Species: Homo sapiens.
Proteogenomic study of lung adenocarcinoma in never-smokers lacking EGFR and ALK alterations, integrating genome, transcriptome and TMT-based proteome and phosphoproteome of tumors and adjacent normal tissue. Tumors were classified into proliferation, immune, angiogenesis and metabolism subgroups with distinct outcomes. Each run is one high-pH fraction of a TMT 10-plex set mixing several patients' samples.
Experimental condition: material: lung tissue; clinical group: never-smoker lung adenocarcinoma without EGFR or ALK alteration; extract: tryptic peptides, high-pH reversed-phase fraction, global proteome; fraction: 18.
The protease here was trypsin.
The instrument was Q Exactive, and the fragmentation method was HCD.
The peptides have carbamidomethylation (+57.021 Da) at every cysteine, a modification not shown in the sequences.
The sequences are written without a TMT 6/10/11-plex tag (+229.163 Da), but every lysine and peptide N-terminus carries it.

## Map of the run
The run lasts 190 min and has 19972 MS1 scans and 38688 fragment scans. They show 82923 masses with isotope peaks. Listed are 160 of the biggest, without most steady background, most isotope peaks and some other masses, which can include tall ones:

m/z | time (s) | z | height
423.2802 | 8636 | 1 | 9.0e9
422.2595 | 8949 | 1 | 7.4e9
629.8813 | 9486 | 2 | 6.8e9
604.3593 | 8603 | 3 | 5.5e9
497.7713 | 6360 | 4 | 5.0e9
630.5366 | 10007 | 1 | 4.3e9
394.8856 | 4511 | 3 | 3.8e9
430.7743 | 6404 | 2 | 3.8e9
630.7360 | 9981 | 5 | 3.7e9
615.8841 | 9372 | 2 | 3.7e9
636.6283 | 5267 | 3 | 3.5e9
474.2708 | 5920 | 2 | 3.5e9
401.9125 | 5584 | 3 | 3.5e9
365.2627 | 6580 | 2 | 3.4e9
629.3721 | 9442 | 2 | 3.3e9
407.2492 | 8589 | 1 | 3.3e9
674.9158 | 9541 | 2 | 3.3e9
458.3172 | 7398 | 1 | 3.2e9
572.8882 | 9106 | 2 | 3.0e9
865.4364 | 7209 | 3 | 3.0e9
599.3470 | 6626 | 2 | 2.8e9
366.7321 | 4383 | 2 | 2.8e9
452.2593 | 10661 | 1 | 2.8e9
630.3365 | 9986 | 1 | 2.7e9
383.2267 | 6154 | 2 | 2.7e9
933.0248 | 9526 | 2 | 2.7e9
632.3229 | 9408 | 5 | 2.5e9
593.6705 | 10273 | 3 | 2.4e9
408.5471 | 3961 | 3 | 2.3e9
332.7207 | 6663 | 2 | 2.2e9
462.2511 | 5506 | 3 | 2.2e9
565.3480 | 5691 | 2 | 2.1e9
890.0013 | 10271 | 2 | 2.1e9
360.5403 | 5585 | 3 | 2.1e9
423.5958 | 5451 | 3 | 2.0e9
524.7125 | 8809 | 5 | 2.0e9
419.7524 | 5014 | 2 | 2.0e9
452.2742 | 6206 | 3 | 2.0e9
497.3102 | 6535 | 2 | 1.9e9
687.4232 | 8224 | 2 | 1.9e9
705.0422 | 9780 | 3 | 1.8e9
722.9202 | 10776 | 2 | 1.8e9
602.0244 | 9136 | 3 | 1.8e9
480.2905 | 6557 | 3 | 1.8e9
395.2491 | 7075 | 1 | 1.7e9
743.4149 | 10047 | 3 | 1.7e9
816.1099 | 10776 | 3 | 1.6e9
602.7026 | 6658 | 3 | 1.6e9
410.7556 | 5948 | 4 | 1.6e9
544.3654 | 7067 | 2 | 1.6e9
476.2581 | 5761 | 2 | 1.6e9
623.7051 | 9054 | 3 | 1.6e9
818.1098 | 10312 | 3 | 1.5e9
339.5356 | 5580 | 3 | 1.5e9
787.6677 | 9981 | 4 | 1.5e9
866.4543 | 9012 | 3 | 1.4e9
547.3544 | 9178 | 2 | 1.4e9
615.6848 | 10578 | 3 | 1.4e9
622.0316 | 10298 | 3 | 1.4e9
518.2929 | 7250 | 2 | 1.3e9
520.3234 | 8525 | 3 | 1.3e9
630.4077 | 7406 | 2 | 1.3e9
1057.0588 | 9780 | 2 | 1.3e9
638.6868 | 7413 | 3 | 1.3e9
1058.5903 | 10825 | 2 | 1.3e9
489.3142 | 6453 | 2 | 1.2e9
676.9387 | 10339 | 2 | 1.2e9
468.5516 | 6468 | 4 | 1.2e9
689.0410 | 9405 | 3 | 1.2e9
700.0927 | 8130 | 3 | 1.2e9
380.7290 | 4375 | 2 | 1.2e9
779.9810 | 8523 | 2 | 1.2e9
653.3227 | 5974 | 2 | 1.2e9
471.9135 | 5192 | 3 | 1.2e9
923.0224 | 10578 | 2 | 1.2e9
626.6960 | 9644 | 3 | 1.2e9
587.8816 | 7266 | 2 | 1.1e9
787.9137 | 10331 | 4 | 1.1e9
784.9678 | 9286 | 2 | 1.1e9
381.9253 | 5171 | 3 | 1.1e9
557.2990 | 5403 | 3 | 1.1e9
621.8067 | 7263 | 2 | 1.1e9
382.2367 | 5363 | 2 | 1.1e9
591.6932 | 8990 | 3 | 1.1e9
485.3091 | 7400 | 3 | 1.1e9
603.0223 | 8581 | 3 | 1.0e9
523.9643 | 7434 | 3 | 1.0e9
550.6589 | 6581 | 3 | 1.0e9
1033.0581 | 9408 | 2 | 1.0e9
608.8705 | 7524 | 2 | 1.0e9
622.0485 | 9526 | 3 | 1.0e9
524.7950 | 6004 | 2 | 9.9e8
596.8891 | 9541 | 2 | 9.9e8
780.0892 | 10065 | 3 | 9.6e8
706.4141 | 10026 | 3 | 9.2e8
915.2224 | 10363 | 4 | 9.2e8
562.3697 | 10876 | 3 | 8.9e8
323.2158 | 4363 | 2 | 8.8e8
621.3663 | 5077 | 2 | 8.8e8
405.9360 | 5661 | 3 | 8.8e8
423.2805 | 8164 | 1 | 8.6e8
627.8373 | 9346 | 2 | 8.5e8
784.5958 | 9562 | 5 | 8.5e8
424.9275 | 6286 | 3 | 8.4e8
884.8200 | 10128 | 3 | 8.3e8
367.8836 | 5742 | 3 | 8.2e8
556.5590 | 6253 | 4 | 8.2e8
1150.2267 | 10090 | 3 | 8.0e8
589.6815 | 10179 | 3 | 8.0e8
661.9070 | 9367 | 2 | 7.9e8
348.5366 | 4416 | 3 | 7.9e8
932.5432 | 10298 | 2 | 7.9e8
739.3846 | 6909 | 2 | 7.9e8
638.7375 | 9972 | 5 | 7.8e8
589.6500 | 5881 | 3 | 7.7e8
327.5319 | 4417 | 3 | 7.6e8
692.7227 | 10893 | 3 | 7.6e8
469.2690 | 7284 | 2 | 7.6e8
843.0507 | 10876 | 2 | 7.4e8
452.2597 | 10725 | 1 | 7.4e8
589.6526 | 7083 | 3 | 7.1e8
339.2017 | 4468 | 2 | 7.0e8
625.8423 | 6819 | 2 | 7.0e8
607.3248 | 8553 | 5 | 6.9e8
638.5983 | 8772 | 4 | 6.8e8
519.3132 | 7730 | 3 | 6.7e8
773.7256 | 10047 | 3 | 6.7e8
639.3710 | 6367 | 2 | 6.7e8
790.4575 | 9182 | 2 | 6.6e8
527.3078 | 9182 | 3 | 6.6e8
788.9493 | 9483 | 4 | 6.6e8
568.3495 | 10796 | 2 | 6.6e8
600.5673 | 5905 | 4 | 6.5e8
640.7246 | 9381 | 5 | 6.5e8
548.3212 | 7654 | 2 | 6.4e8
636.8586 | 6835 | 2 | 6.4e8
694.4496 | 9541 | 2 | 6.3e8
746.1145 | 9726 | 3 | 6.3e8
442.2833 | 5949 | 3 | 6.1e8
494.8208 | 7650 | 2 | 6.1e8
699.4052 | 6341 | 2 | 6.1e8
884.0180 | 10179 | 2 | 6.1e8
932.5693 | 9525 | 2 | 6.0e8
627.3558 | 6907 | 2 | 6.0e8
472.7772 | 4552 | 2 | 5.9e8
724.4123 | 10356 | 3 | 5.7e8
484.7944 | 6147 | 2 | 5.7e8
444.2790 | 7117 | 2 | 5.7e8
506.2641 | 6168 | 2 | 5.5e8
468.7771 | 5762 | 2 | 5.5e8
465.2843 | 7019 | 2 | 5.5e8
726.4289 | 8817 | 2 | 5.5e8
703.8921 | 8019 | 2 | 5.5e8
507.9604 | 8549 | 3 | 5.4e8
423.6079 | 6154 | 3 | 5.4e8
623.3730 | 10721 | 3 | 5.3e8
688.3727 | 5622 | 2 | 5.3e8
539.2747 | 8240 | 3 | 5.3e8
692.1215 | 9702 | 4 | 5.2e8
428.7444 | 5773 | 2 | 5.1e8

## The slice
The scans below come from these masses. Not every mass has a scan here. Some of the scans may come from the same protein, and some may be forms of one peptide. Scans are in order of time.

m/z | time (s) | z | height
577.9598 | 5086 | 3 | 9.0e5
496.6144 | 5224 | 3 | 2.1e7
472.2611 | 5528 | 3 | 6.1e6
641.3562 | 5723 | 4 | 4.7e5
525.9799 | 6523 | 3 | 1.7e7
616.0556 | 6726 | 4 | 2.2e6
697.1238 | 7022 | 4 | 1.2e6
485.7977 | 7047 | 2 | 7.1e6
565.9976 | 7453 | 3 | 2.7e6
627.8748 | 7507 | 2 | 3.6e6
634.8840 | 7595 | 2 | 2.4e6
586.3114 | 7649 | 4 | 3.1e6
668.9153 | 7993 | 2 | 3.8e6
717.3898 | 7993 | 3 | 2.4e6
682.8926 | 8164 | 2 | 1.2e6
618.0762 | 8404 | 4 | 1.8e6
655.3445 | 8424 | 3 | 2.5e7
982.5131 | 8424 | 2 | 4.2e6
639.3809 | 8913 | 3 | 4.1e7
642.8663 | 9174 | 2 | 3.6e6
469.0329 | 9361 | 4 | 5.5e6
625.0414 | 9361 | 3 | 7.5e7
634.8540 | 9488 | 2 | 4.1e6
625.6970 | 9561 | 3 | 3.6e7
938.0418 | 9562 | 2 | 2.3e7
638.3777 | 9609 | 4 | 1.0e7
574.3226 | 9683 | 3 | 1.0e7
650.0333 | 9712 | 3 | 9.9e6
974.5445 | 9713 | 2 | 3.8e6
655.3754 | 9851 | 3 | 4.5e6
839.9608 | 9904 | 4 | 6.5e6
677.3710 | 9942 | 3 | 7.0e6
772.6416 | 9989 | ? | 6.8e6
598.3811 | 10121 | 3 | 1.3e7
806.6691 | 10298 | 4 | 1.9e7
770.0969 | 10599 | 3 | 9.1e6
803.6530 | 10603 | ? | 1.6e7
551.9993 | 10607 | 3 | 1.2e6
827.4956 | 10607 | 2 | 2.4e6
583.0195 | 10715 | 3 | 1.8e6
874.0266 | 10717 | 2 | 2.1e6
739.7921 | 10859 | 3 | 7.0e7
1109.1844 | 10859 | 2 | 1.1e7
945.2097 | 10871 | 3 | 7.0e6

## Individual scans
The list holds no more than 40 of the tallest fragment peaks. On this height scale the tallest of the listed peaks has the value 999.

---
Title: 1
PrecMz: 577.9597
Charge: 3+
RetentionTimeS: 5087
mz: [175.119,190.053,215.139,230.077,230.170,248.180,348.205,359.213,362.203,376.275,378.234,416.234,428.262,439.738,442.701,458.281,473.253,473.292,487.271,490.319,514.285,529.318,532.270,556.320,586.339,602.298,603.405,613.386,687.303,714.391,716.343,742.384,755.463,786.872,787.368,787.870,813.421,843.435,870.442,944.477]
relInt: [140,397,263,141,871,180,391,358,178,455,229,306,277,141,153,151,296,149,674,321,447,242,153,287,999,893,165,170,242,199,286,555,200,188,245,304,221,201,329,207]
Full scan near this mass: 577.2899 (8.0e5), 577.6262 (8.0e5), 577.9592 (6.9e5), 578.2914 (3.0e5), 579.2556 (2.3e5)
Peptide: QDYSEECGRK via the M+2 peak, probability 0.45; alternatively EVAGHTEQLQM[+15.9949]SR via the M+1 peak, probability 0.10; alternatively another sequence or form, probability 0.45
Source protein: Phostensin (PPP1R18, Q6NYC8), if the peptide is right
Ion assignments, assuming the first: 230.170 is intact tag, 376.275 is y1, 439.738 is y5^2, 473.253 is b2

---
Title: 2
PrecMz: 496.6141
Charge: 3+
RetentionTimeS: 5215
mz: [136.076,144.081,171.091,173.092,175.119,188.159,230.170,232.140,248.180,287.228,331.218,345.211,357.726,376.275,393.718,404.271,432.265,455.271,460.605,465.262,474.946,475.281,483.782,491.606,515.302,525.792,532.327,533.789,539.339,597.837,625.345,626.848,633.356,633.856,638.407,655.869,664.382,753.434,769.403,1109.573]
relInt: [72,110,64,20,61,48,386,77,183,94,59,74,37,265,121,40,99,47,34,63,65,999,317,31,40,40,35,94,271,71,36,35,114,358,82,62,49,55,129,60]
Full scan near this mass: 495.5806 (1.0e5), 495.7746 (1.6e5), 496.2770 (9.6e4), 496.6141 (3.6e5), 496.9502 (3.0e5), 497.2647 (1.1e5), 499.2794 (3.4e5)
Peptide: TTM[+15.9949]RDVYK, probability 0.99
Source protein: Rab GDP dissociation inhibitor beta (GDI2, P50395)
Ion assignments: 136.076 is imm. Y, 230.170 is intact tag, 331.218 is b1, 376.275 is y1, 404.271 is a2, 432.265 is b2, 455.271 is y5^2, 475.281 is prec-64^3, 515.302 is b3-64, 539.339 is y2, 638.407 is y3, 753.434 is y4

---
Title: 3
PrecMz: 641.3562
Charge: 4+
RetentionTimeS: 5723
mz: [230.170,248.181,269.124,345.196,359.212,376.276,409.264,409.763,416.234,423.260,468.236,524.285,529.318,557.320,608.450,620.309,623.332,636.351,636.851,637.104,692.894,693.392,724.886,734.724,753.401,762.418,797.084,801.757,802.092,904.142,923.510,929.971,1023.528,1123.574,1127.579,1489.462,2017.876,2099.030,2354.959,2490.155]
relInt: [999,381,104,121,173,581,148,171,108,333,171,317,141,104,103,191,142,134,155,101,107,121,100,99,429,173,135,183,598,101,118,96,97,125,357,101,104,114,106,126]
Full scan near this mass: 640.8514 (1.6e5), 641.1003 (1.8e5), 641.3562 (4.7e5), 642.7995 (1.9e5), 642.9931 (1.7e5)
Peptide: EKEPGNSALEEREQEK via the M+2 peak, probability 0.90
Source protein: Ninein (NIN, Q8N4C6)
Ion assignments: 230.170 is intact tag, 269.124 is internal PGN, 359.212 is b1, 376.276 is y1, 423.260 is b3^2, 524.285 is y6^2, 557.320 is b6^2, 636.351 is b8^2, 636.851 is b8^2 iso1, 692.894 is b9^2, 693.392 is b9^2 iso1, 734.724 is y15^3, 762.418 is y4

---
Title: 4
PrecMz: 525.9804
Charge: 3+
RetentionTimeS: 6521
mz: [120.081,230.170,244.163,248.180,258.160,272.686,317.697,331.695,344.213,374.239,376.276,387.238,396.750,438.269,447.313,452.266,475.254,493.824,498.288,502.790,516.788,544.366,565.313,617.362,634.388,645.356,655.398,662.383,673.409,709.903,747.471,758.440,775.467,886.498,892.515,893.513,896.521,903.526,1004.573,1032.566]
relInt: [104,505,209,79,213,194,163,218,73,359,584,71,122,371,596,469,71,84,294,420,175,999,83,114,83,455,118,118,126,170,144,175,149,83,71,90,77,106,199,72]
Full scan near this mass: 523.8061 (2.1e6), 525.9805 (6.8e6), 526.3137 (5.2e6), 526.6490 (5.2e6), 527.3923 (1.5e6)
Peptide: REFIQEPAK, probability 0.99
Source protein: Protein arginine N-methyltransferase 5 (PRMT5, O14744)
Ion assignments: 120.081 is imm. F, 230.170 is intact tag, 258.160 is b2^2, 272.686 is y3^2, 331.695 is b3^2, 376.276 is y1, 447.313 is y2, 452.266 is b5^2, 498.288 is b2-17, 516.788 is b6^2, 544.366 is y3, 565.313 is b7^2, 634.388 is a3, 645.356 is b3-17, 655.398 is y4-18, 662.383 is b3, 673.409 is y4, 747.471 is a4, 758.440 is b4-17, 775.467 is b4, 886.498 is b5-17, 903.526 is b5, 1004.573 is a6, 1032.566 is b6

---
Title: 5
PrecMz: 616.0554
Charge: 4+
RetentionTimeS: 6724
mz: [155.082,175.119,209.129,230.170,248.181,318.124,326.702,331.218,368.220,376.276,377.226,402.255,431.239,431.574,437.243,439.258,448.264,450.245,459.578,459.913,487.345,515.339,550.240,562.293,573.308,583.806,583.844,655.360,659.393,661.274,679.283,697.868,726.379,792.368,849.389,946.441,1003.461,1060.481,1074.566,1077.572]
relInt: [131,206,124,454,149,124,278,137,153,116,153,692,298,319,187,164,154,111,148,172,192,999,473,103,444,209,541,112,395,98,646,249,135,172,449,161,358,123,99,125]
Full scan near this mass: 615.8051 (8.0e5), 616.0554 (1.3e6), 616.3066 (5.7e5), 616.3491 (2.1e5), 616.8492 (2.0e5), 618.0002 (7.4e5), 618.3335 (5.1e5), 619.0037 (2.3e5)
Peptide: TAIHTAAMDM[+15.9949]LGGPGIESQCR, probability 0.50; alternatively TAIHTAAM[+15.9949]DMLGGPGIESQCR, probability 0.40
Source protein: Hydroxysteroid dehydrogenase-like protein 2 (HSDL2, Q6YN16)
Ion assignments, assuming the first: 155.082 is internal GP, 175.119 is y1, 230.170 is intact tag, 318.124 is y2-17, 326.702 is b4^2, 331.218 is b1, 368.220 is b5-18^2, 377.226 is b5^2, 402.255 is b2, 439.258 is b7-18^2, 448.264 is b7^2, 487.345 is a3, 515.339 is b3, 550.240 is y4, 562.293 is b9-18^2, 661.274 is y5-18, 679.283 is y5, 792.368 is y6, 849.389 is y7, 946.441 is y8, 1003.461 is y9, 1060.481 is y10

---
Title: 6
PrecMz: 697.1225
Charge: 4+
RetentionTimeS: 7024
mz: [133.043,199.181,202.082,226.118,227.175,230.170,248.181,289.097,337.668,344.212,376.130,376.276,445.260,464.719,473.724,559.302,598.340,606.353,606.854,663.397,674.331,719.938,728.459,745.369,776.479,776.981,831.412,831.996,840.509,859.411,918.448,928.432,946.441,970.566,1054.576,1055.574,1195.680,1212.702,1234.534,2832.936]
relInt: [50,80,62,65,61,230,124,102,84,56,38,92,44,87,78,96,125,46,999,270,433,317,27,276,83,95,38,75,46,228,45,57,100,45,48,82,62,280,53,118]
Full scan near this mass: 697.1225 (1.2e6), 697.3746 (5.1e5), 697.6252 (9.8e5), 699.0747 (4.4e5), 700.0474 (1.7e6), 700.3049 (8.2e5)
Peptide: NTNDANSCQIIIPQNQVNRK, probability 0.99
Source protein: Rab GDP dissociation inhibitor beta (GDI2, P50395) (or a close relative)
Ion assignments: 133.043 is imm. C(cam), 199.181 is internal II-28, 202.082 is internal NS, 226.118 is internal PQ, 227.175 is internal II, 230.170 is intact tag, 289.097 is internal CQ, 344.212 is b1, 376.130 is internal SCQ, 376.276 is y1, 445.260 is b2, 559.302 is b3, 598.340 is y8-17^2, 606.854 is y8^2, 663.397 is y9^2, 674.331 is b4, 719.938 is y10^2, 728.459 is y4-17, 745.369 is b5, 776.479 is y11^2, 776.981 is y11^2 iso1, 831.412 is a6, 831.996 is y12-17^2, 840.509 is y12^2, 859.411 is b6, 918.448 is a7, 928.432 is b7-18, 946.441 is b7, 970.566 is y6-17, 1195.680 is y8-17, 1212.702 is y8, 1234.534 is b9

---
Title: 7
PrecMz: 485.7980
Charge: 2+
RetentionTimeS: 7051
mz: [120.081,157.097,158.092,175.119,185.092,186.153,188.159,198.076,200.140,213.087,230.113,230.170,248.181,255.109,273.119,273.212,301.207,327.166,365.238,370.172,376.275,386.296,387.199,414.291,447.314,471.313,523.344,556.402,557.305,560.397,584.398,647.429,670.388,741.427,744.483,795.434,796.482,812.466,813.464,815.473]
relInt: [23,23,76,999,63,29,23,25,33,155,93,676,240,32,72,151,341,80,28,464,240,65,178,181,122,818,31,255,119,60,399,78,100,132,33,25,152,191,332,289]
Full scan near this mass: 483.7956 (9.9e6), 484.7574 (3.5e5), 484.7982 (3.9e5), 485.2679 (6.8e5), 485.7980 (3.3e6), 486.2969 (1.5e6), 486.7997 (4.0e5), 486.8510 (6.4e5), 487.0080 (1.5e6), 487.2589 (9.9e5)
Peptide: ALGLPDR, probability 0.75; alternatively another sequence or form, probability 0.25
Ion assignments: 158.092 is y1-17, 175.119 is y1, 185.092 is internal PD-28, 213.087 is internal PD, 230.170 is intact tag, 273.119 is y2-17, 273.212 is a1, 301.207 is b1, 370.172 is y3-17, 386.296 is a2, 387.199 is y3, 414.291 is b2, 471.313 is b3, 556.402 is a4, 557.305 is y5, 584.398 is b4, 670.388 is y6, 796.482 is b6

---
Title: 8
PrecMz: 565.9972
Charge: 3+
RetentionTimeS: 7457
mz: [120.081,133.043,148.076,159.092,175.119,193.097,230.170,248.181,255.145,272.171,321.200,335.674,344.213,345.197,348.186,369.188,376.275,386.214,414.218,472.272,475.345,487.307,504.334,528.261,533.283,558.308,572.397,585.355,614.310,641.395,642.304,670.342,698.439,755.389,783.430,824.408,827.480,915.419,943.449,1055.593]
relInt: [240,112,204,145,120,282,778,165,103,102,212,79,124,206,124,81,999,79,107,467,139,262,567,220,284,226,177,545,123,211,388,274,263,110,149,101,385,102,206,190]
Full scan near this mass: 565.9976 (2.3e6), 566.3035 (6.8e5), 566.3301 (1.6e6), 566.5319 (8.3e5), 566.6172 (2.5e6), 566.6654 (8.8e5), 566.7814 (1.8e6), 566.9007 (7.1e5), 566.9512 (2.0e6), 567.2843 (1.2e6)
Peptide: NQLLELDHQK, probability 0.99
Source protein: COP9 signalosome complex subunit 2 (COPS2, P61201)
Ion assignments: 230.170 is intact tag, 321.200 is y3^2, 344.213 is b1, 376.275 is y1, 472.272 is b2, 487.307 is y2-17, 504.334 is y2, 585.355 is b3, 641.395 is y3, 698.439 is b4, 827.480 is b5, 1055.593 is b7

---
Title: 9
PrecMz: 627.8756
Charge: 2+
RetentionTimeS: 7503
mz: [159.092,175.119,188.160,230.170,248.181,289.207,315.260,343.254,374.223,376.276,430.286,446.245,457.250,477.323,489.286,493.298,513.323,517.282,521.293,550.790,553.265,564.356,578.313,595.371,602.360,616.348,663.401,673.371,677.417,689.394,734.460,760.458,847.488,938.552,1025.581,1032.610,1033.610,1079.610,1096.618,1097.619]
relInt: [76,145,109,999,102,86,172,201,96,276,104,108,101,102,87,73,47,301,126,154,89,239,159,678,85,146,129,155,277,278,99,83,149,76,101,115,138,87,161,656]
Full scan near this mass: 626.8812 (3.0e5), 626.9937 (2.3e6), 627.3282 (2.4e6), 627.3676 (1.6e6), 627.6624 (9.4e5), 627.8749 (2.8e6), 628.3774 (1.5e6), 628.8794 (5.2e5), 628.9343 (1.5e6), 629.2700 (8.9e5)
Peptide: SGFGISTK, probability 0.99
Source protein: Fatty acid 2-hydroxylase (FA2H, Q7L5A8)
Ion assignments: 230.170 is intact tag, 289.207 is a1, 374.223 is b2, 376.276 is y1, 477.323 is y2, 493.298 is a3, 521.293 is b3, 564.356 is y3, 578.313 is b4, 734.460 is y5, 938.552 is y7

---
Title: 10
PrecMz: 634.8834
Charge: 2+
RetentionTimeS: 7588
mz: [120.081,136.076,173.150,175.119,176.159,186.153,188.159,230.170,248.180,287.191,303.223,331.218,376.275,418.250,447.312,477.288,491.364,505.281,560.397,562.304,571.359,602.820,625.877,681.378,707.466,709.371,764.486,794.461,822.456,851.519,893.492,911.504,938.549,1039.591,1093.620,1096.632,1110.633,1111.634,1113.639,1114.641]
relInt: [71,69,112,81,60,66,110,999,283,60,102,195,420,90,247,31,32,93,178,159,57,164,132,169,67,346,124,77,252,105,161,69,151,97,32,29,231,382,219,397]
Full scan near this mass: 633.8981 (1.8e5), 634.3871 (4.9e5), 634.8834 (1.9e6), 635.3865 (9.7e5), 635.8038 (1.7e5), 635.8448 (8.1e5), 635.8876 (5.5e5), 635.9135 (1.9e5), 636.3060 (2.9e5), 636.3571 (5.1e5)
Peptide: TSSGFLAK, probability 0.99
Source protein: Zinc finger FYVE domain-containing protein 16 (ZFYVE16, Q7Z3T8)
Ion assignments: 120.081 is imm. F, 230.170 is intact tag, 303.223 is a1, 331.218 is b1, 376.275 is y1, 418.250 is b2, 447.312 is y2, 477.288 is a3, 505.281 is b3, 560.397 is y3, 562.304 is b4, 625.877 is prec-18^2, 681.378 is a5, 707.466 is y4, 709.371 is b5, 764.486 is y5, 794.461 is a6, 822.456 is b6, 851.519 is y6, 893.492 is b7, 938.549 is y7

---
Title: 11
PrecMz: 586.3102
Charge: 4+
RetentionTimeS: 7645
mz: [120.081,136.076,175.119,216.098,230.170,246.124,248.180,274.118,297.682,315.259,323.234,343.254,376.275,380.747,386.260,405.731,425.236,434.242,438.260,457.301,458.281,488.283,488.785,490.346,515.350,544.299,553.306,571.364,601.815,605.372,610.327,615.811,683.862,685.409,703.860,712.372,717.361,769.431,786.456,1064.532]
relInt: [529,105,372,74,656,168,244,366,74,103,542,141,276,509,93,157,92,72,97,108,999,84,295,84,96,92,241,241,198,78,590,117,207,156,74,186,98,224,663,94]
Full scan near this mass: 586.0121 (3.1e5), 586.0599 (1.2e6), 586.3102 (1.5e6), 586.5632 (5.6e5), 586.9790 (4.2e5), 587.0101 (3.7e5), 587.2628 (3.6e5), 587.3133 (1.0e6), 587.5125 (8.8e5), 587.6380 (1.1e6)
Peptide: IDINM[+15.9949]SGFNETDDLKR, probability 0.90
Source protein: Plastin-3 (PLS3, P13797)
Ion assignments: 120.081 is imm. F, 175.119 is y1, 230.170 is intact tag, 315.259 is a1, 323.234 is y3^2, 343.254 is b1, 380.747 is y4^2, 438.260 is y5^2, 458.281 is b2, 488.785 is y6^2, 515.350 is y2-17, 544.299 is y7-18^2, 553.306 is y7^2, 571.364 is b3, 601.815 is y8-17^2, 610.327 is y8^2, 683.862 is y9^2, 685.409 is b4, 703.860 is y10-17^2, 712.372 is y10^2

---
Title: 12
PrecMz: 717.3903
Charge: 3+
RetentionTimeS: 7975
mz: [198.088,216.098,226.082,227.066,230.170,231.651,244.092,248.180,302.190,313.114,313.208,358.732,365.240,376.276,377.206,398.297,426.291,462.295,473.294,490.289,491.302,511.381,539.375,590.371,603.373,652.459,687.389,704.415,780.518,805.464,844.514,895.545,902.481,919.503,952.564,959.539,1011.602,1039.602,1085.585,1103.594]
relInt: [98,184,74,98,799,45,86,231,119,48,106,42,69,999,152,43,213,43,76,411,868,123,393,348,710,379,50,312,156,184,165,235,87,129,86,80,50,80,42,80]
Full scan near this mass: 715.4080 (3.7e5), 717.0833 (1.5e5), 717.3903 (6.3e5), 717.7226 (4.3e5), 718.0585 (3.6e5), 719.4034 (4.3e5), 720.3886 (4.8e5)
Peptide: M[+15.9949]ILIQDGSQNTNVDK, probability 0.99
Source protein: Far upstream element-binding protein 2 (KHSRP, Q92945)
Ion assignments: 198.088 is internal SQ-18, 216.098 is internal SQ, 230.170 is intact tag, 244.092 is internal QD, 376.276 is y1, 377.206 is b1, 426.291 is b2-64, 462.295 is a2, 473.294 is y2-18, 490.289 is b2, 491.302 is y2, 539.375 is b3-64, 590.371 is y3, 603.373 is b3, 652.459 is b4-64, 687.389 is y4-17, 704.415 is y4, 780.518 is b5-64, 805.464 is y5, 844.514 is b5, 895.545 is b6-64, 902.481 is y6-17, 919.503 is y6, 952.564 is b7-64, 959.539 is b6, 1039.602 is b8-64, 1085.585 is b8-18, 1103.594 is b8

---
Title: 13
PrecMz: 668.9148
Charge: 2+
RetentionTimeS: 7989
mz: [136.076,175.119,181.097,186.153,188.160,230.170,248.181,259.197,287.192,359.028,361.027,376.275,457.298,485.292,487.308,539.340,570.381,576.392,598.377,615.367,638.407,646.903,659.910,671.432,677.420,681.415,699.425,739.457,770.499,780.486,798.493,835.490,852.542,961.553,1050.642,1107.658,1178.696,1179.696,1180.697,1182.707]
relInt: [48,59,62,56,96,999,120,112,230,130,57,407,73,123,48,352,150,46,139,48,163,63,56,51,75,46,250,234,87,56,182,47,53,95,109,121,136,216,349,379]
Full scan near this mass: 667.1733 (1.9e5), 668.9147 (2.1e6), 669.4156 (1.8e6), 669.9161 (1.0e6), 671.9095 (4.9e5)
Peptide: GPTLTVYK, probability 0.99
Source protein: Cullin-1 (CUL1, Q13616)
Ion assignments: 136.076 is imm. Y, 230.170 is intact tag, 259.197 is a1, 287.192 is b1, 376.275 is y1, 457.298 is a3, 485.292 is b3, 539.340 is y2, 570.381 is a4, 598.377 is b4, 638.407 is y3, 659.910 is prec-18^2, 671.432 is a5, 681.415 is b5-18, 699.425 is b5, 739.457 is y4, 770.499 is a6, 780.486 is b6-18, 798.493 is b6, 852.542 is y5, 961.553 is b7, 1050.642 is y7

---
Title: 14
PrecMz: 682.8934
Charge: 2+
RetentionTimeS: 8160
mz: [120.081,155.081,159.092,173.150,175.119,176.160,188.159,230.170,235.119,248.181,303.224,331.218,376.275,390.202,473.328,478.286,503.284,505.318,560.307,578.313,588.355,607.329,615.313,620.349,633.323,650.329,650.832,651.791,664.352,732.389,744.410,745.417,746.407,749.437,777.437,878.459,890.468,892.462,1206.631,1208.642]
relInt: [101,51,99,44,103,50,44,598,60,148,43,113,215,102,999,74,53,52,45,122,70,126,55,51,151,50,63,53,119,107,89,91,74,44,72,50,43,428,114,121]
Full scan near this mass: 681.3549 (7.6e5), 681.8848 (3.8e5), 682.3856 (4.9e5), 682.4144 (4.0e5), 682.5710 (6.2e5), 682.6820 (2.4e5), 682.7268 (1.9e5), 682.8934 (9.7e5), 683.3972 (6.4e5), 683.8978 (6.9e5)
Peptide: TFEGIDPK, probability 0.99
Source protein: Rab GDP dissociation inhibitor beta (GDI2, P50395)
Ion assignments: 120.081 is imm. F, 230.170 is intact tag, 303.224 is a1, 331.218 is b1, 376.275 is y1, 473.328 is y2, 478.286 is b2, 588.355 is y3, 607.329 is b3, 664.352 is b4, 749.437 is a5, 777.437 is b5, 892.462 is b6

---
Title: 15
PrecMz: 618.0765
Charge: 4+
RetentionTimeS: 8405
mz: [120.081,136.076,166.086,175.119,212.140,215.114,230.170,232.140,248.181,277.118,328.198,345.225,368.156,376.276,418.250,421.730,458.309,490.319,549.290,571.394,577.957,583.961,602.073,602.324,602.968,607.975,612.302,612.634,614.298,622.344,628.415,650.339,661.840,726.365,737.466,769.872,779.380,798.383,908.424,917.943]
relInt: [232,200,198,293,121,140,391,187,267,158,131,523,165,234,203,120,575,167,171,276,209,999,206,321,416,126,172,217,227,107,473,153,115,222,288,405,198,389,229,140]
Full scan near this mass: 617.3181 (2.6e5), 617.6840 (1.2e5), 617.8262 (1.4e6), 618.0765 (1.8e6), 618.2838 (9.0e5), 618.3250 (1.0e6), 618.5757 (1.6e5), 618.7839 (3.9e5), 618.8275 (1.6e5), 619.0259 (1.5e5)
Peptide: TSMTEEYRVPDGM[+15.9949]VGLIIGR, probability 0.90
Source protein: Far upstream element-binding protein 2 (KHSRP, Q92945)
Ion assignments: 136.076 is imm. Y, 175.119 is y1, 215.114 is y2-17, 230.170 is intact tag, 232.140 is y2, 328.198 is y3-17, 345.225 is y3, 418.250 is b2, 458.309 is y4, 549.290 is b3, 571.394 is y5, 602.073 is prec-64^4, 602.324 is prec-64^4 iso1, 614.298 is b8^2, 622.344 is a4, 628.415 is y6, 650.339 is b4, 769.872 is b11^2, 779.380 is b5, 798.383 is b12^2, 908.424 is b6

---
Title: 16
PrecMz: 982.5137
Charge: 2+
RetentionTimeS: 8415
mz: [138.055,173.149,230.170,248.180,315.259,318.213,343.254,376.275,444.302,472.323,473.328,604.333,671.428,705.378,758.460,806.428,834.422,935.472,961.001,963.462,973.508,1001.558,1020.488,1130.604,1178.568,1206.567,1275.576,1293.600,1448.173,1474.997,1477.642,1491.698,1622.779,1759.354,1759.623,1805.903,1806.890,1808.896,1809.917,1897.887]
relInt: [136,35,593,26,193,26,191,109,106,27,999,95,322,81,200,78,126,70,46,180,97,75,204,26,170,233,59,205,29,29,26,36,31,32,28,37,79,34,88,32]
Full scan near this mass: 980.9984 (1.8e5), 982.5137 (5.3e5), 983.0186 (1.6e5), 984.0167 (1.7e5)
Peptide: ITCTEEGWSPTPK, probability 0.99
Source protein: Complement factor H-related protein 1 (CFHR1, Q03591) (or a close relative)
Ion assignments: 230.170 is intact tag, 315.259 is a1, 343.254 is b1, 376.275 is y1, 444.302 is b2, 473.328 is y2, 604.333 is b3, 671.428 is y4, 705.378 is b4, 758.460 is y5, 806.428 is a5, 834.422 is b5, 935.472 is a6, 963.462 is b6, 973.508 is prec-18^2, 1001.558 is y7, 1020.488 is b7, 1130.604 is y8, 1178.568 is a8, 1206.567 is b8, 1275.576 is b9-18, 1293.600 is b9, 1491.698 is b11

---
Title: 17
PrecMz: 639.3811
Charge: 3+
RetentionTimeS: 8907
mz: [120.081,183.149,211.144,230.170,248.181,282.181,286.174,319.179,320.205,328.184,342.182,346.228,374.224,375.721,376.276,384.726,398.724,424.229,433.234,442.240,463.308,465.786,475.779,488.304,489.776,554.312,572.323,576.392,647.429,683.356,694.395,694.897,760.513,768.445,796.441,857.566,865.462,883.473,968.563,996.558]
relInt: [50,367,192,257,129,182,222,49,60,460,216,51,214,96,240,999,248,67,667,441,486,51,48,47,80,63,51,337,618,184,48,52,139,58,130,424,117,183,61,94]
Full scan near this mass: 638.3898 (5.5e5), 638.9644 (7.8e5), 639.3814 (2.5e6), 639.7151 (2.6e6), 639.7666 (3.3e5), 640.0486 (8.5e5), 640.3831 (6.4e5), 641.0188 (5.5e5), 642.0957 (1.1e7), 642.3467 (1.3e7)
Peptide: no reliable match

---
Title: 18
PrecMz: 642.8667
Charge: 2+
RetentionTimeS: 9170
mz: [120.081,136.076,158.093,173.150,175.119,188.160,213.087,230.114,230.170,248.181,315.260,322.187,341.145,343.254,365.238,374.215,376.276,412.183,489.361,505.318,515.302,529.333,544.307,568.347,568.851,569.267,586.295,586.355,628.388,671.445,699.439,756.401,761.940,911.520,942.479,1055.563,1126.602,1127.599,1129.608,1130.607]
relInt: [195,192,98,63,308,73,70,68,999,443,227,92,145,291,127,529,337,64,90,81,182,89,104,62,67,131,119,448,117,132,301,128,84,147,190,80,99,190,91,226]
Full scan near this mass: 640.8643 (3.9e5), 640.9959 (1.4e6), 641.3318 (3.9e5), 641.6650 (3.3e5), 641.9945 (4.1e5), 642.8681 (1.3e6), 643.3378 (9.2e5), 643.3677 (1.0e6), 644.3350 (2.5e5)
Peptide: LWGIPDQAR, probability 0.99
Source protein: Cap-specific mRNA (nucleoside-2'-O-)-methyltransferase 1 (CMTR1, Q8N1G2)
Ion assignments: 158.093 is y1-17, 175.119 is y1, 213.087 is internal PD, 230.170 is intact tag, 315.260 is a1, 341.145 is internal PDQ, 343.254 is b1, 374.215 is y3, 412.183 is internal PDQA, 529.333 is b2, 568.347 is b3-18, 569.267 is y5-17, 586.295 is y5, 586.355 is b3, 671.445 is a4, 699.439 is b4, 756.401 is y7, 911.520 is b6, 942.479 is y8

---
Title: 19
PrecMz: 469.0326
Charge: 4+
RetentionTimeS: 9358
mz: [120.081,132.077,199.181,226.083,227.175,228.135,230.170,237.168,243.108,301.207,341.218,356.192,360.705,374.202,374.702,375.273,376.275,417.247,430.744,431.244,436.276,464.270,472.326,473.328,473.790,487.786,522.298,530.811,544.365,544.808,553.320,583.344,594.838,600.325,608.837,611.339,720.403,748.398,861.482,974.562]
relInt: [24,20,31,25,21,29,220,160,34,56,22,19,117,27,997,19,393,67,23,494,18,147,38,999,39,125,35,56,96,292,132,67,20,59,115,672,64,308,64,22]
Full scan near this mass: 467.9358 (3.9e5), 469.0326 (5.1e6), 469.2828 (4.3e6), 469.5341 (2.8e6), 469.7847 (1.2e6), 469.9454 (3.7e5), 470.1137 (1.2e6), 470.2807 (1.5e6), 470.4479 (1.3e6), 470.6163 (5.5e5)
Peptide: AYFHLLNQIAPK, probability 0.99
Source protein: Plastin-3 (PLS3, P13797) (or a close relative)
Ion assignments: 120.081 is imm. F, 199.181 is internal LL-28, 227.175 is internal LL, 228.135 is internal LN, 230.170 is intact tag, 237.168 is y2^2, 243.108 is internal NQ, 301.207 is b1, 341.218 is internal LLN, 356.192 is internal LNQ, 374.702 is b4^2, 376.275 is y1, 431.244 is b5^2, 436.276 is a2, 464.270 is b2, 473.328 is y2, 487.786 is b6^2, 544.365 is y3, 544.808 is b7^2, 583.344 is a3, 600.325 is b8-17^2, 608.837 is b8^2, 611.339 is b3, 720.403 is a4, 748.398 is b4, 861.482 is b5, 974.562 is b6

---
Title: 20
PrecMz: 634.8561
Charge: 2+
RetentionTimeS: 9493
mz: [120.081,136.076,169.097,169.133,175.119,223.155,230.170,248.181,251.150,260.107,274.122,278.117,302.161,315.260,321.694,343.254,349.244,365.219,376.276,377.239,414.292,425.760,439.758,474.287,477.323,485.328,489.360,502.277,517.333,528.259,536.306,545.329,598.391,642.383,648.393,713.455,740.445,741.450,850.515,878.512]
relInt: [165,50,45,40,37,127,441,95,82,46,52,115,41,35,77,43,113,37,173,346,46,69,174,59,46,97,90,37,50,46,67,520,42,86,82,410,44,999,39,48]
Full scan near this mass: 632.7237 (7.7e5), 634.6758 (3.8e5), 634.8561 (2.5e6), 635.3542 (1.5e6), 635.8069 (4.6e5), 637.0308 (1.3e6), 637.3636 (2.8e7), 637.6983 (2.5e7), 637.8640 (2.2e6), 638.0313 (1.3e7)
Peptide: FPAPVHICV, probability 0.99
Source protein: Serum amyloid P-component (APCS, P02743)
Ion assignments: 120.081 is imm. F, 169.097 is internal PA, 223.155 is internal HI-28, 230.170 is intact tag, 251.150 is internal HI, 260.107 is y2-18, 274.122 is internal IC, 278.117 is y2, 349.244 is a1, 365.219 is internal PAPV, 377.239 is b1, 439.758 is b6^2, 474.287 is b2, 502.277 is internal PAPVH, 517.333 is a3, 528.259 is y4, 545.329 is b3, 642.383 is b4, 713.455 is a5, 741.450 is b5, 850.515 is a6, 878.512 is b6

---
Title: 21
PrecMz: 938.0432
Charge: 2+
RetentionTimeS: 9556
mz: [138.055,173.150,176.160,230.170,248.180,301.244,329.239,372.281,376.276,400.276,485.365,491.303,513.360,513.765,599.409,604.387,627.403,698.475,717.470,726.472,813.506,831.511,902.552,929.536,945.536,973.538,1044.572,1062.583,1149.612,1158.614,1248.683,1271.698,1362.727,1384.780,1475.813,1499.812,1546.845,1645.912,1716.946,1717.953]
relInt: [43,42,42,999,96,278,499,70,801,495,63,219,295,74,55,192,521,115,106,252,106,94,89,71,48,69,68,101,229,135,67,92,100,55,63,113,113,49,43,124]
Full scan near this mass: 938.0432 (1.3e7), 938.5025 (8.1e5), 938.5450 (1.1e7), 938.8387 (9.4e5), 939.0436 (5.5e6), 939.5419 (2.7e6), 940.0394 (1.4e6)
Peptide: VALNVSCANLLDK, probability 0.99
Source protein: Copine-3 (CPNE3, O75131)
Ion assignments: 230.170 is intact tag, 301.244 is a1, 329.239 is b1, 372.281 is a2, 376.276 is y1, 400.276 is b2, 485.365 is a3, 491.303 is y2, 513.360 is b3, 599.409 is a4, 604.387 is y3, 627.403 is b4, 698.475 is a5, 717.470 is y4, 726.472 is b5, 813.506 is b6, 831.511 is y5, 902.552 is y6, 929.536 is prec-17^2, 945.536 is a7, 973.538 is b7, 1044.572 is b8, 1062.583 is y7, 1149.612 is y8, 1158.614 is b9, 1248.683 is y9, 1271.698 is b10, 1362.727 is y10, 1384.780 is b11, 1475.813 is y11, 1499.812 is b12, 1546.845 is y12

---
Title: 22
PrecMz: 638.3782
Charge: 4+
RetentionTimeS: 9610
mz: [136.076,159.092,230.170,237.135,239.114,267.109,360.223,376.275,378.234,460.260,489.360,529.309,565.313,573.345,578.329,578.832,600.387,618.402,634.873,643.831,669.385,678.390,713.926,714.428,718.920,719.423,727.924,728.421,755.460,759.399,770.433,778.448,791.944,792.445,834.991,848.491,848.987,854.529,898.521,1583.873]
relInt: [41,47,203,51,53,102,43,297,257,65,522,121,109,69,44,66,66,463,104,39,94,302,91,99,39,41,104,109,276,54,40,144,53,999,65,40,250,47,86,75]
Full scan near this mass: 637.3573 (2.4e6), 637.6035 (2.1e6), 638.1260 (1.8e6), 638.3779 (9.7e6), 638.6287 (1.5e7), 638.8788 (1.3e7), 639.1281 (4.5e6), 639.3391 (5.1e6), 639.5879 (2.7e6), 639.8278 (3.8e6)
Peptide: TELPRDTLLSVEIVHELK, probability 0.99
Source protein: Cap-specific mRNA (nucleoside-2'-O-)-methyltransferase 1 (CMTR1, Q8N1G2)
Ion assignments: 230.170 is intact tag, 237.135 is internal VH, 239.114 is internal HE-28, 267.109 is internal HE, 376.275 is y1, 378.234 is y4^2, 460.260 is b2, 489.360 is y2, 573.345 is b3, 578.329 is b8^2, 600.387 is y3-18, 618.402 is y3, 634.873 is b9^2, 669.385 is b10-18^2, 678.390 is b10^2, 718.920 is b11-18^2, 719.423 is b11-18^2 iso1, 727.924 is b11^2, 728.421 is b11^2 iso1, 755.460 is y4, 792.445 is b12^2, 848.987 is b13^2, 854.529 is y5, 898.521 is b14^2, 1583.873 is b12

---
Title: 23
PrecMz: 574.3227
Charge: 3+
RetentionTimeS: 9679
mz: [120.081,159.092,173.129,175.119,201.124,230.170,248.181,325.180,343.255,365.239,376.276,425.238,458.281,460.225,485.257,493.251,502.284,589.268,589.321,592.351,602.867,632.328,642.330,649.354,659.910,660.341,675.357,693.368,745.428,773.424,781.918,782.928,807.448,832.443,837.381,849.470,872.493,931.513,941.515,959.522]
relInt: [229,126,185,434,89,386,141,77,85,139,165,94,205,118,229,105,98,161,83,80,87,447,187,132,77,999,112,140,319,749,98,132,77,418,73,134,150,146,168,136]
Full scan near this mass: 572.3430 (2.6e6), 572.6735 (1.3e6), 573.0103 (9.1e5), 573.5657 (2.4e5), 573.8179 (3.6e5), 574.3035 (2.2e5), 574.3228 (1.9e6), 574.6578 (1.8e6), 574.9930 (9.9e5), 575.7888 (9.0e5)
Peptide: LDDSLVSIFGNRR, probability 0.99
Source protein: Peroxiredoxin-5, mitochondrial (PRDX5, P30044)
Ion assignments: 120.081 is imm. F, 173.129 is internal SL-28, 175.119 is y1, 201.124 is internal SL, 230.170 is intact tag, 325.180 is y5^2, 343.255 is b1, 425.238 is y7^2, 458.281 is b2, 485.257 is y4-17, 502.284 is y4, 632.328 is y5-17, 642.330 is b4-18, 649.354 is y5, 660.341 is b4, 745.428 is a5, 773.424 is b5, 832.443 is y7-17, 849.470 is y7, 872.493 is b6, 931.513 is y8-17, 941.515 is b7-18, 959.522 is b7

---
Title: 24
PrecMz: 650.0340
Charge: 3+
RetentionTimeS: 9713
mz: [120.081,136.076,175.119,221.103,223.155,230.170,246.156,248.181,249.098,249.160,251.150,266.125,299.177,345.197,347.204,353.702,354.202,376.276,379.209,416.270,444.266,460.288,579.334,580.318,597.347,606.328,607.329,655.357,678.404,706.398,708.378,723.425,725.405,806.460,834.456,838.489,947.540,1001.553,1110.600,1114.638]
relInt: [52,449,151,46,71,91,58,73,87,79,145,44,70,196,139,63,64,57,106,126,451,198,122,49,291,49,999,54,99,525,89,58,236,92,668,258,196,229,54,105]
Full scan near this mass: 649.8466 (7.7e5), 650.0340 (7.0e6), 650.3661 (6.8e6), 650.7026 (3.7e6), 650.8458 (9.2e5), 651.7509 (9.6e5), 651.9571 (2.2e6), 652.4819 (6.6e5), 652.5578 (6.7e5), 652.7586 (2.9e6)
Peptide: DVYVQLYLQHLTAR, probability 0.99
Source protein: Lamina-associated polypeptide 2, isoform alpha (TMPO, P42166)
Ion assignments: 136.076 is imm. Y, 175.119 is y1, 223.155 is internal HL-28, 230.170 is intact tag, 246.156 is y2, 251.150 is internal HL, 266.125 is internal QH, 299.177 is y5^2, 345.197 is b1, 347.204 is y3, 354.202 is y6-18^2, 379.209 is internal LQH, 416.270 is a2, 444.266 is b2, 460.288 is y4, 579.334 is a3, 580.318 is y5-17, 597.347 is y5, 607.329 is b3, 678.404 is a4, 706.398 is b4, 708.378 is y6-17, 725.405 is y6, 806.460 is a5, 834.456 is b5, 838.489 is y7, 947.540 is b6, 1001.553 is y8, 1110.600 is b7, 1114.638 is y9

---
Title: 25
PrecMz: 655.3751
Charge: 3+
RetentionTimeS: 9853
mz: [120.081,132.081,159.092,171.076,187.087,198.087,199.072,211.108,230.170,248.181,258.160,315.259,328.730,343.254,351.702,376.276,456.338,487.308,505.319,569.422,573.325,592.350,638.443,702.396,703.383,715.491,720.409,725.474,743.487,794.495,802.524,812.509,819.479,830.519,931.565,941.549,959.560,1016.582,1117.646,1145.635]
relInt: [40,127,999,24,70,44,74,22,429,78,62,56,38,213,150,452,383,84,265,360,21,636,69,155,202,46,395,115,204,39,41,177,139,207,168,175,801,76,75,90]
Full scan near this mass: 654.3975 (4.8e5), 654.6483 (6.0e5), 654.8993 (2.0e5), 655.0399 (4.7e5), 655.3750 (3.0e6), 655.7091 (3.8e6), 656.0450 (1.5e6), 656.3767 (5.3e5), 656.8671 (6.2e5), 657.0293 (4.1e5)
Peptide: LLLSSSEWVQSEK, probability 0.99
Source protein: Malonyl-CoA decarboxylase, mitochondrial (MLYCD, O95822)
Ion assignments: 159.092 is imm. W, 230.170 is intact tag, 315.259 is a1, 343.254 is b1, 351.702 is y4-18^2, 376.276 is y1, 456.338 is b2, 487.308 is y2-18, 505.319 is y2, 569.422 is b3, 592.350 is y3, 638.443 is b4-18, 702.396 is y4-18, 703.383 is y4-17, 715.491 is a5, 720.409 is y4, 725.474 is b5-18, 743.487 is b5, 802.524 is a6, 812.509 is b6-18, 819.479 is y5, 830.519 is b6, 931.565 is a7, 941.549 is b7-18, 959.560 is b7, 1117.646 is a8, 1145.635 is b8

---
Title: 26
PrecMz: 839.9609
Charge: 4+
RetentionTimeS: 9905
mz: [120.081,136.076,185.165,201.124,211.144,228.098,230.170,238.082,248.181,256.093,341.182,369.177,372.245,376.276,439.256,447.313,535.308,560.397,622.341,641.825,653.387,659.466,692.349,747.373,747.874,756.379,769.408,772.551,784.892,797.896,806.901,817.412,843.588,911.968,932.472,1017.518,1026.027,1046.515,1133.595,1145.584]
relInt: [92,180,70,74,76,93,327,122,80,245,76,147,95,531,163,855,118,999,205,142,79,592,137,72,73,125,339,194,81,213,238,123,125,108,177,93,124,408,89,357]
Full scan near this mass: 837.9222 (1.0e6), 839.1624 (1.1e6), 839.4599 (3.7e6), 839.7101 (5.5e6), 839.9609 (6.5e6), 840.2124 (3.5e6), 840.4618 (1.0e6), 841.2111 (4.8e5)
Peptide: AAYSFYNVHTQTPLLDLM[+15.9949]SDALVLAK via the M+1 peak, probability 0.90
Source protein: Glycylpeptide N-tetradecanoyltransferase 1 (NMT1, P30419)
Ion assignments: 120.081 is imm. F, 136.076 is imm. Y, 211.144 is internal PL, 230.170 is intact tag, 372.245 is b2, 376.276 is y1, 439.256 is internal PLLD, 447.313 is y2, 535.308 is b3, 560.397 is y3, 622.341 is b4, 641.825 is b9^2, 653.387 is y10^2, 659.466 is y4, 692.349 is b10^2, 747.373 is b11-18^2, 747.874 is b11-18^2 iso1, 756.379 is b11^2, 769.408 is b5, 772.551 is y5, 797.896 is b12-18^2, 806.901 is b12^2, 843.588 is y6, 911.968 is b14^2, 932.472 is b6, 1017.518 is b16-17^2, 1026.027 is b16^2, 1046.515 is b7, 1145.584 is b8

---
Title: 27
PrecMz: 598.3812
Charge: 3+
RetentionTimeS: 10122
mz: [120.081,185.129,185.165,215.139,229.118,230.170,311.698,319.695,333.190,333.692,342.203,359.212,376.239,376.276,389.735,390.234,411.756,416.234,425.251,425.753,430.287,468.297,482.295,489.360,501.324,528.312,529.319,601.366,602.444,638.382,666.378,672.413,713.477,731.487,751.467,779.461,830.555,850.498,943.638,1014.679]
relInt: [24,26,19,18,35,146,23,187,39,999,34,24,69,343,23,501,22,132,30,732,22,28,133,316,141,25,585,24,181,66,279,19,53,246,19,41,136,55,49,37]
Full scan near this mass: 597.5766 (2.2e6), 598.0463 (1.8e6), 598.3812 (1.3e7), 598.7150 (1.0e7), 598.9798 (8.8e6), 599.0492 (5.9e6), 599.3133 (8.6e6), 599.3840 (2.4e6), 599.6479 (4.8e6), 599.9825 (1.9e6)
Peptide: EGIHLALVELLK, probability 0.99
Source protein: Integrator complex subunit 4 (INTS4, Q96HW7)
Ion assignments: 185.129 is internal LA, 229.118 is internal VE, 230.170 is intact tag, 333.692 is b4^2, 342.203 is internal LVE, 359.212 is b1, 376.276 is y1, 390.234 is b5^2, 416.234 is b2, 425.753 is b6^2, 482.295 is b7^2, 489.360 is y2, 501.324 is a3, 529.319 is b3, 602.444 is y3, 638.382 is a4, 666.378 is b4, 713.477 is y4-18, 731.487 is y4, 751.467 is a5, 779.461 is b5, 830.555 is y5, 850.498 is b6, 943.638 is y6, 1014.679 is y7

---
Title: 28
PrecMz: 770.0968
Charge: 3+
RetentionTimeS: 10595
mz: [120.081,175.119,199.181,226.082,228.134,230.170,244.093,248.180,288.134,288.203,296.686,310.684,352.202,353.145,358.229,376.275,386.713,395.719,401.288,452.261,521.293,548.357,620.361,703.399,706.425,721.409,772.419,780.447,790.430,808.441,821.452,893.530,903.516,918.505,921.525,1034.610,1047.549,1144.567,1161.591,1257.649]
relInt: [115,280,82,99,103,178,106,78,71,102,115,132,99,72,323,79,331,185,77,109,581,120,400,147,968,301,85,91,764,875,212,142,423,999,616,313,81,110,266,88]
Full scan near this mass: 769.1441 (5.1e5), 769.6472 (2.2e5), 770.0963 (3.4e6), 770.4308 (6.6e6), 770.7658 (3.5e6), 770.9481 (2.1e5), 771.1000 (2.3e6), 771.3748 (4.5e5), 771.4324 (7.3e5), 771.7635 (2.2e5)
Peptide: QYVTSLLLNEPDGTFLLR, probability 0.99
Source protein: Signal transducer and activator of transcription 6 (STAT6, P42226)
Ion assignments: 120.081 is imm. F, 175.119 is y1, 226.082 is internal NE-18, 228.134 is internal LN, 230.170 is intact tag, 244.093 is internal NE, 288.203 is y2, 358.229 is b1, 401.288 is y3, 521.293 is b2, 548.357 is y4, 620.361 is b3, 703.399 is b4-18, 706.425 is y6, 721.409 is b4, 780.447 is a5, 790.430 is b5-18, 808.441 is b5, 821.452 is y7, 893.530 is a6, 903.516 is b6-18, 918.505 is y8, 921.525 is b6, 1034.610 is b7, 1047.549 is y9, 1144.567 is y10-17, 1161.591 is y10, 1257.649 is y11-17

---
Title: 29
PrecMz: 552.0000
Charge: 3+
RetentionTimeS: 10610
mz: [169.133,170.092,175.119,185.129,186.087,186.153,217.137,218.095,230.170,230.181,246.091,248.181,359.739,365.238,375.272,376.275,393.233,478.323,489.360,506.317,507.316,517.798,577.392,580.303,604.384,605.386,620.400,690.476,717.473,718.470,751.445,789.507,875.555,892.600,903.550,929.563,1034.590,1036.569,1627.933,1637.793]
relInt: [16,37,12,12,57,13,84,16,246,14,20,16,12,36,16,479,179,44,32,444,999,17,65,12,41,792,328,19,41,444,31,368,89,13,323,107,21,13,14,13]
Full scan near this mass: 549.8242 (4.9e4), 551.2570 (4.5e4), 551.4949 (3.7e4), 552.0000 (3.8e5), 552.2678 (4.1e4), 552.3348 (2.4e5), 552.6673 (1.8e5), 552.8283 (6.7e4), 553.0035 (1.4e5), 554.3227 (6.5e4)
Peptide: YLVLANMLMK, probability 0.99
Source protein: COP9 signalosome complex subunit 2 (COPS2, P61201)
Ion assignments: 185.129 is internal LA, 186.087 is internal AN, 218.095 is internal NM-28, 230.170 is intact tag, 246.091 is internal NM, 365.238 is a1, 376.275 is y1, 393.233 is b1, 478.323 is a2, 506.317 is b2, 507.316 is y2, 577.392 is a3, 605.386 is b3, 620.400 is y3, 690.476 is a4, 718.470 is b4, 751.445 is y4, 789.507 is b5, 875.555 is a6, 903.550 is b6, 1034.590 is b7

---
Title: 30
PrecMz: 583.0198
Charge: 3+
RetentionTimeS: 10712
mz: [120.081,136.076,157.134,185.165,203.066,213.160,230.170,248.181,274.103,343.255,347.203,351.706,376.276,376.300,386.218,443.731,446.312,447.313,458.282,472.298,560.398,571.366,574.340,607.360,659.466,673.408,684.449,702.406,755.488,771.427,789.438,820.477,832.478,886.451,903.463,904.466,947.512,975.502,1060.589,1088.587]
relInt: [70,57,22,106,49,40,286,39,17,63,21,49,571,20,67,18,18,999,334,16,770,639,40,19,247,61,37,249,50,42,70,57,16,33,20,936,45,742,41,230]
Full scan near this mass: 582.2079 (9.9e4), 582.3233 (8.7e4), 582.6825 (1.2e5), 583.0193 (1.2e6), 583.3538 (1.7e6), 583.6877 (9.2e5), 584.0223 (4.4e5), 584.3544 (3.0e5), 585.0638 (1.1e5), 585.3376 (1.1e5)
Peptide: LDLMSDALVLAK, probability 0.99
Source protein: Glycylpeptide N-tetradecanoyltransferase 1 (NMT1, P30419)
Ion assignments: 185.165 is internal LV-28, 203.066 is internal SD, 213.160 is internal LV, 230.170 is intact tag, 274.103 is internal SDA, 343.255 is b1, 376.276 is y1, 447.313 is y2, 458.282 is b2, 560.398 is y3, 571.366 is b3, 659.466 is y4, 702.406 is b4, 771.427 is b5-18, 789.438 is b5, 886.451 is b6-18, 904.466 is b6, 947.512 is a7, 975.502 is b7, 1060.589 is a8, 1088.587 is b8

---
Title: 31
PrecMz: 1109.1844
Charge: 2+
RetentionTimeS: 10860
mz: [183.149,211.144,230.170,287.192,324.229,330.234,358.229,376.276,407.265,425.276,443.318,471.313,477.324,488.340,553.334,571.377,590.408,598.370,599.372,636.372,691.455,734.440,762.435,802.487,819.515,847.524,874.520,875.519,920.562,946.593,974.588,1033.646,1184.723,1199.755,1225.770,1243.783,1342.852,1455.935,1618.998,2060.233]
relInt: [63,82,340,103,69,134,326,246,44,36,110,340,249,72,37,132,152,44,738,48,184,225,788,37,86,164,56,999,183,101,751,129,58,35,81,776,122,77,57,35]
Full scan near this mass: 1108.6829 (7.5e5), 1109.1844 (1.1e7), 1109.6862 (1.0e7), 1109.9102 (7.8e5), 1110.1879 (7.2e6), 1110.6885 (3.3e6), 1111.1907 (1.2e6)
Peptide: GALQYLVPILTQTLTK, probability 0.99
Source protein: Importin subunit beta-1 (KPNB1, Q14974)
Ion assignments: 183.149 is internal PI-28, 211.144 is internal PI, 230.170 is intact tag, 287.192 is b1, 324.229 is internal PIL, 330.234 is a2, 358.229 is b2, 376.276 is y1, 425.276 is internal PILT, 443.318 is a3, 471.313 is b3, 477.324 is y2, 553.334 is internal PILTQ, 571.377 is a4, 590.408 is y3, 599.372 is b4, 691.455 is y4, 734.440 is a5, 762.435 is b5, 802.487 is y5-17, 819.515 is y5, 847.524 is a6, 875.519 is b6, 920.562 is y6, 946.593 is a7, 974.588 is b7, 1033.646 is y7, 1184.723 is b9, 1225.770 is y9-18, 1243.783 is y9, 1342.852 is y10, 1455.935 is y11, 1618.998 is y12

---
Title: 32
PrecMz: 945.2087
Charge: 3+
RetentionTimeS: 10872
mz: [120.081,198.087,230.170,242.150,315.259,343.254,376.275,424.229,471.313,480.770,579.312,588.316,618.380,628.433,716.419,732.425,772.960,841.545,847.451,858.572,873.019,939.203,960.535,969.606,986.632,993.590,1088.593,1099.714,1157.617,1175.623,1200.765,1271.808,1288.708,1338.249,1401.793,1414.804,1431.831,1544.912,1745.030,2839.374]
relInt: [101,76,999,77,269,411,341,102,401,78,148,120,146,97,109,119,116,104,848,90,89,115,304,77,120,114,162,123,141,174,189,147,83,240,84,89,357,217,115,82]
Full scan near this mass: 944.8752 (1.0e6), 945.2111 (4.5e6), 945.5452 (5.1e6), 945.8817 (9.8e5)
Peptide: IQFNDLQSLLCATLQNVLRK via the M+1 peak, probability 0.99
Source protein: Importin subunit beta-1 (KPNB1, Q14974)
Ion assignments: 120.081 is imm. F, 230.170 is intact tag, 242.150 is internal LQ, 315.259 is a1, 343.254 is b1, 376.275 is y1, 471.313 is b2, 618.380 is b3, 628.433 is y3-17, 716.419 is y10^2, 732.425 is b4, 772.960 is y11^2, 841.545 is y5-17, 847.451 is b5, 858.572 is y5, 873.019 is y13^2, 939.203 is prec-17^3, 960.535 is b6, 969.606 is y6-17, 986.632 is y6, 993.590 is y15^2, 1088.593 is b7, 1099.714 is y7, 1157.617 is b8-18, 1175.623 is b8, 1200.765 is y8, 1271.808 is y9, 1288.708 is b9, 1401.793 is b10, 1414.804 is y10-17, 1431.831 is y10, 1544.912 is y11, 1745.030 is y13

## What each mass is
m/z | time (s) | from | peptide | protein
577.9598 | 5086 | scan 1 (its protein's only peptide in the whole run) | QDYSEECGRK via the M+2 peak (only a guess) | PPP1R18, if the peptide is right (rests on one peptide)
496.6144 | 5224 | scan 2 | TTM[+15.9949]RDVYK | GDI2
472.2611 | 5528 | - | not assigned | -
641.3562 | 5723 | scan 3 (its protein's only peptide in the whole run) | EKEPGNSALEEREQEK via the M+2 peak | NIN (rests on one peptide)
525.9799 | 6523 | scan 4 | REFIQEPAK | PRMT5
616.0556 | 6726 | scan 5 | TAIHTAAMDM[+15.9949]LGGPGIESQCR (site uncertain) | HSDL2
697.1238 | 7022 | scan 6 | NTNDANSCQIIIPQNQVNRK | GDI2 (or a close relative)
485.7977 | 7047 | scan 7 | ALGLPDR (uncertain) | -
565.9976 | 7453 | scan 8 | NQLLELDHQK | COPS2
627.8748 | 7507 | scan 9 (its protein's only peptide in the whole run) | SGFGISTK | FA2H (rests on one peptide)
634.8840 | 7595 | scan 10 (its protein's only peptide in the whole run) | TSSGFLAK | ZFYVE16 (rests on one peptide)
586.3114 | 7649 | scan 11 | IDINM[+15.9949]SGFNETDDLKR | PLS3
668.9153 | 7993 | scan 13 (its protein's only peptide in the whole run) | GPTLTVYK | CUL1 (rests on one peptide)
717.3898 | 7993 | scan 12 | M[+15.9949]ILIQDGSQNTNVDK | KHSRP
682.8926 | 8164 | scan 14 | TFEGIDPK | GDI2
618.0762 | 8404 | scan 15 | TSMTEEYRVPDGM[+15.9949]VGLIIGR | KHSRP
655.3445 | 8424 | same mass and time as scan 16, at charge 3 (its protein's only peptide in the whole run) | ITCTEEGWSPTPK | CFHR1 (or a close relative) (rests on one peptide)
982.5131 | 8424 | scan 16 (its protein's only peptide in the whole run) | ITCTEEGWSPTPK | CFHR1 (or a close relative) (rests on one peptide)
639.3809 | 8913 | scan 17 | not assigned | -
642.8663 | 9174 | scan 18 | LWGIPDQAR | CMTR1
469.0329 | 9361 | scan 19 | AYFHLLNQIAPK | PLS3 (or a close relative)
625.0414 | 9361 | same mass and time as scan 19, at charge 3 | AYFHLLNQIAPK | PLS3 (or a close relative)
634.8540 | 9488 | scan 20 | FPAPVHICV | APCS
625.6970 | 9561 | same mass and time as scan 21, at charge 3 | VALNVSCANLLDK | CPNE3
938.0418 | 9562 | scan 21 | VALNVSCANLLDK | CPNE3
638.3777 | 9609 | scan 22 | TELPRDTLLSVEIVHELK | CMTR1
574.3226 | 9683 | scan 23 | LDDSLVSIFGNRR | PRDX5
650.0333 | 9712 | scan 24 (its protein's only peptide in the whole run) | DVYVQLYLQHLTAR | TMPO (rests on one peptide)
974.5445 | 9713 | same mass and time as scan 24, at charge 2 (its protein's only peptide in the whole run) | DVYVQLYLQHLTAR | TMPO (rests on one peptide)
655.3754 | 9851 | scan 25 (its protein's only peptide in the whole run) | LLLSSSEWVQSEK | MLYCD (rests on one peptide)
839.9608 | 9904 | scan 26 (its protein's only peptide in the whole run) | AAYSFYNVHTQTPLLDLM[+15.9949]SDALVLAK via the M+1 peak | NMT1 (rests on one peptide)
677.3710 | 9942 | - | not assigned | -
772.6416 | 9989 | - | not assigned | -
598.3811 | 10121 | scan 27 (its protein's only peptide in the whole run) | EGIHLALVELLK | INTS4 (rests on one peptide)
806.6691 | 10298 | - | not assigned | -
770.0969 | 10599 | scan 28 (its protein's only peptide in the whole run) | QYVTSLLLNEPDGTFLLR | STAT6 (rests on one peptide)
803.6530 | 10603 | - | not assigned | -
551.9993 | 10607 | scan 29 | YLVLANMLMK | COPS2
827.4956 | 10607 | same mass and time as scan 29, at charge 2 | YLVLANMLMK | COPS2
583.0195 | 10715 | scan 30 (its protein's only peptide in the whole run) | LDLMSDALVLAK | NMT1 (rests on one peptide)
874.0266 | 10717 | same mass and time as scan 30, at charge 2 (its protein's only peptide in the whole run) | LDLMSDALVLAK | NMT1 (rests on one peptide)
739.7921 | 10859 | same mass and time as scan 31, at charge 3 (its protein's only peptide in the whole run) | GALQYLVPILTQTLTK | KPNB1 (rests on one peptide)
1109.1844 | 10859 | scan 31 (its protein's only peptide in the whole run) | GALQYLVPILTQTLTK | KPNB1 (rests on one peptide)
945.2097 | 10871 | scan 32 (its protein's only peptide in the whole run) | IQFNDLQSLLCATLQNVLRK via the M+1 peak | KPNB1 (rests on one peptide)

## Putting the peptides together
- Scans 2, 6 and 14: 3 peptides of Rab GDP dissociation inhibitor beta (GDI2, P50395). These scans cover residues 157-164, 166-173 and 310-329 of its 445 residues. 1 of the peptides could also come from a close relative.
- Scans 8 and 29: 2 peptides of COP9 signalosome complex subunit 2 (COPS2, P61201). These scans cover residues 279-288 and 406-415 of its 443 residues.
- Scans 11 and 19: 2 peptides of Plastin-3 (PLS3, P13797). These scans cover residues 301-312 and 321-336 of its 630 residues. 1 of the peptides could also come from a close relative.
- Scans 12 and 15: 2 peptides of Far upstream element-binding protein 2 (KHSRP, Q92945). These scans cover residues 143-162 and 267-281 of its 711 residues.
- Scans 18 and 22: 2 peptides of Cap-specific mRNA (nucleoside-2'-O-)-methyltransferase 1 (CMTR1, Q8N1G2). These scans cover residues 538-546 and 629-646 of its 835 residues.
- Scans 26 and 30: 2 peptides of Glycylpeptide N-tetradecanoyltransferase 1 (NMT1, P30419). These scans cover residues 418-443 of its 496 residues.
- Scans 31 and 32: 2 peptides of Importin subunit beta-1 (KPNB1, Q14974). These scans cover residues 317-332 and 575-594 of its 876 residues.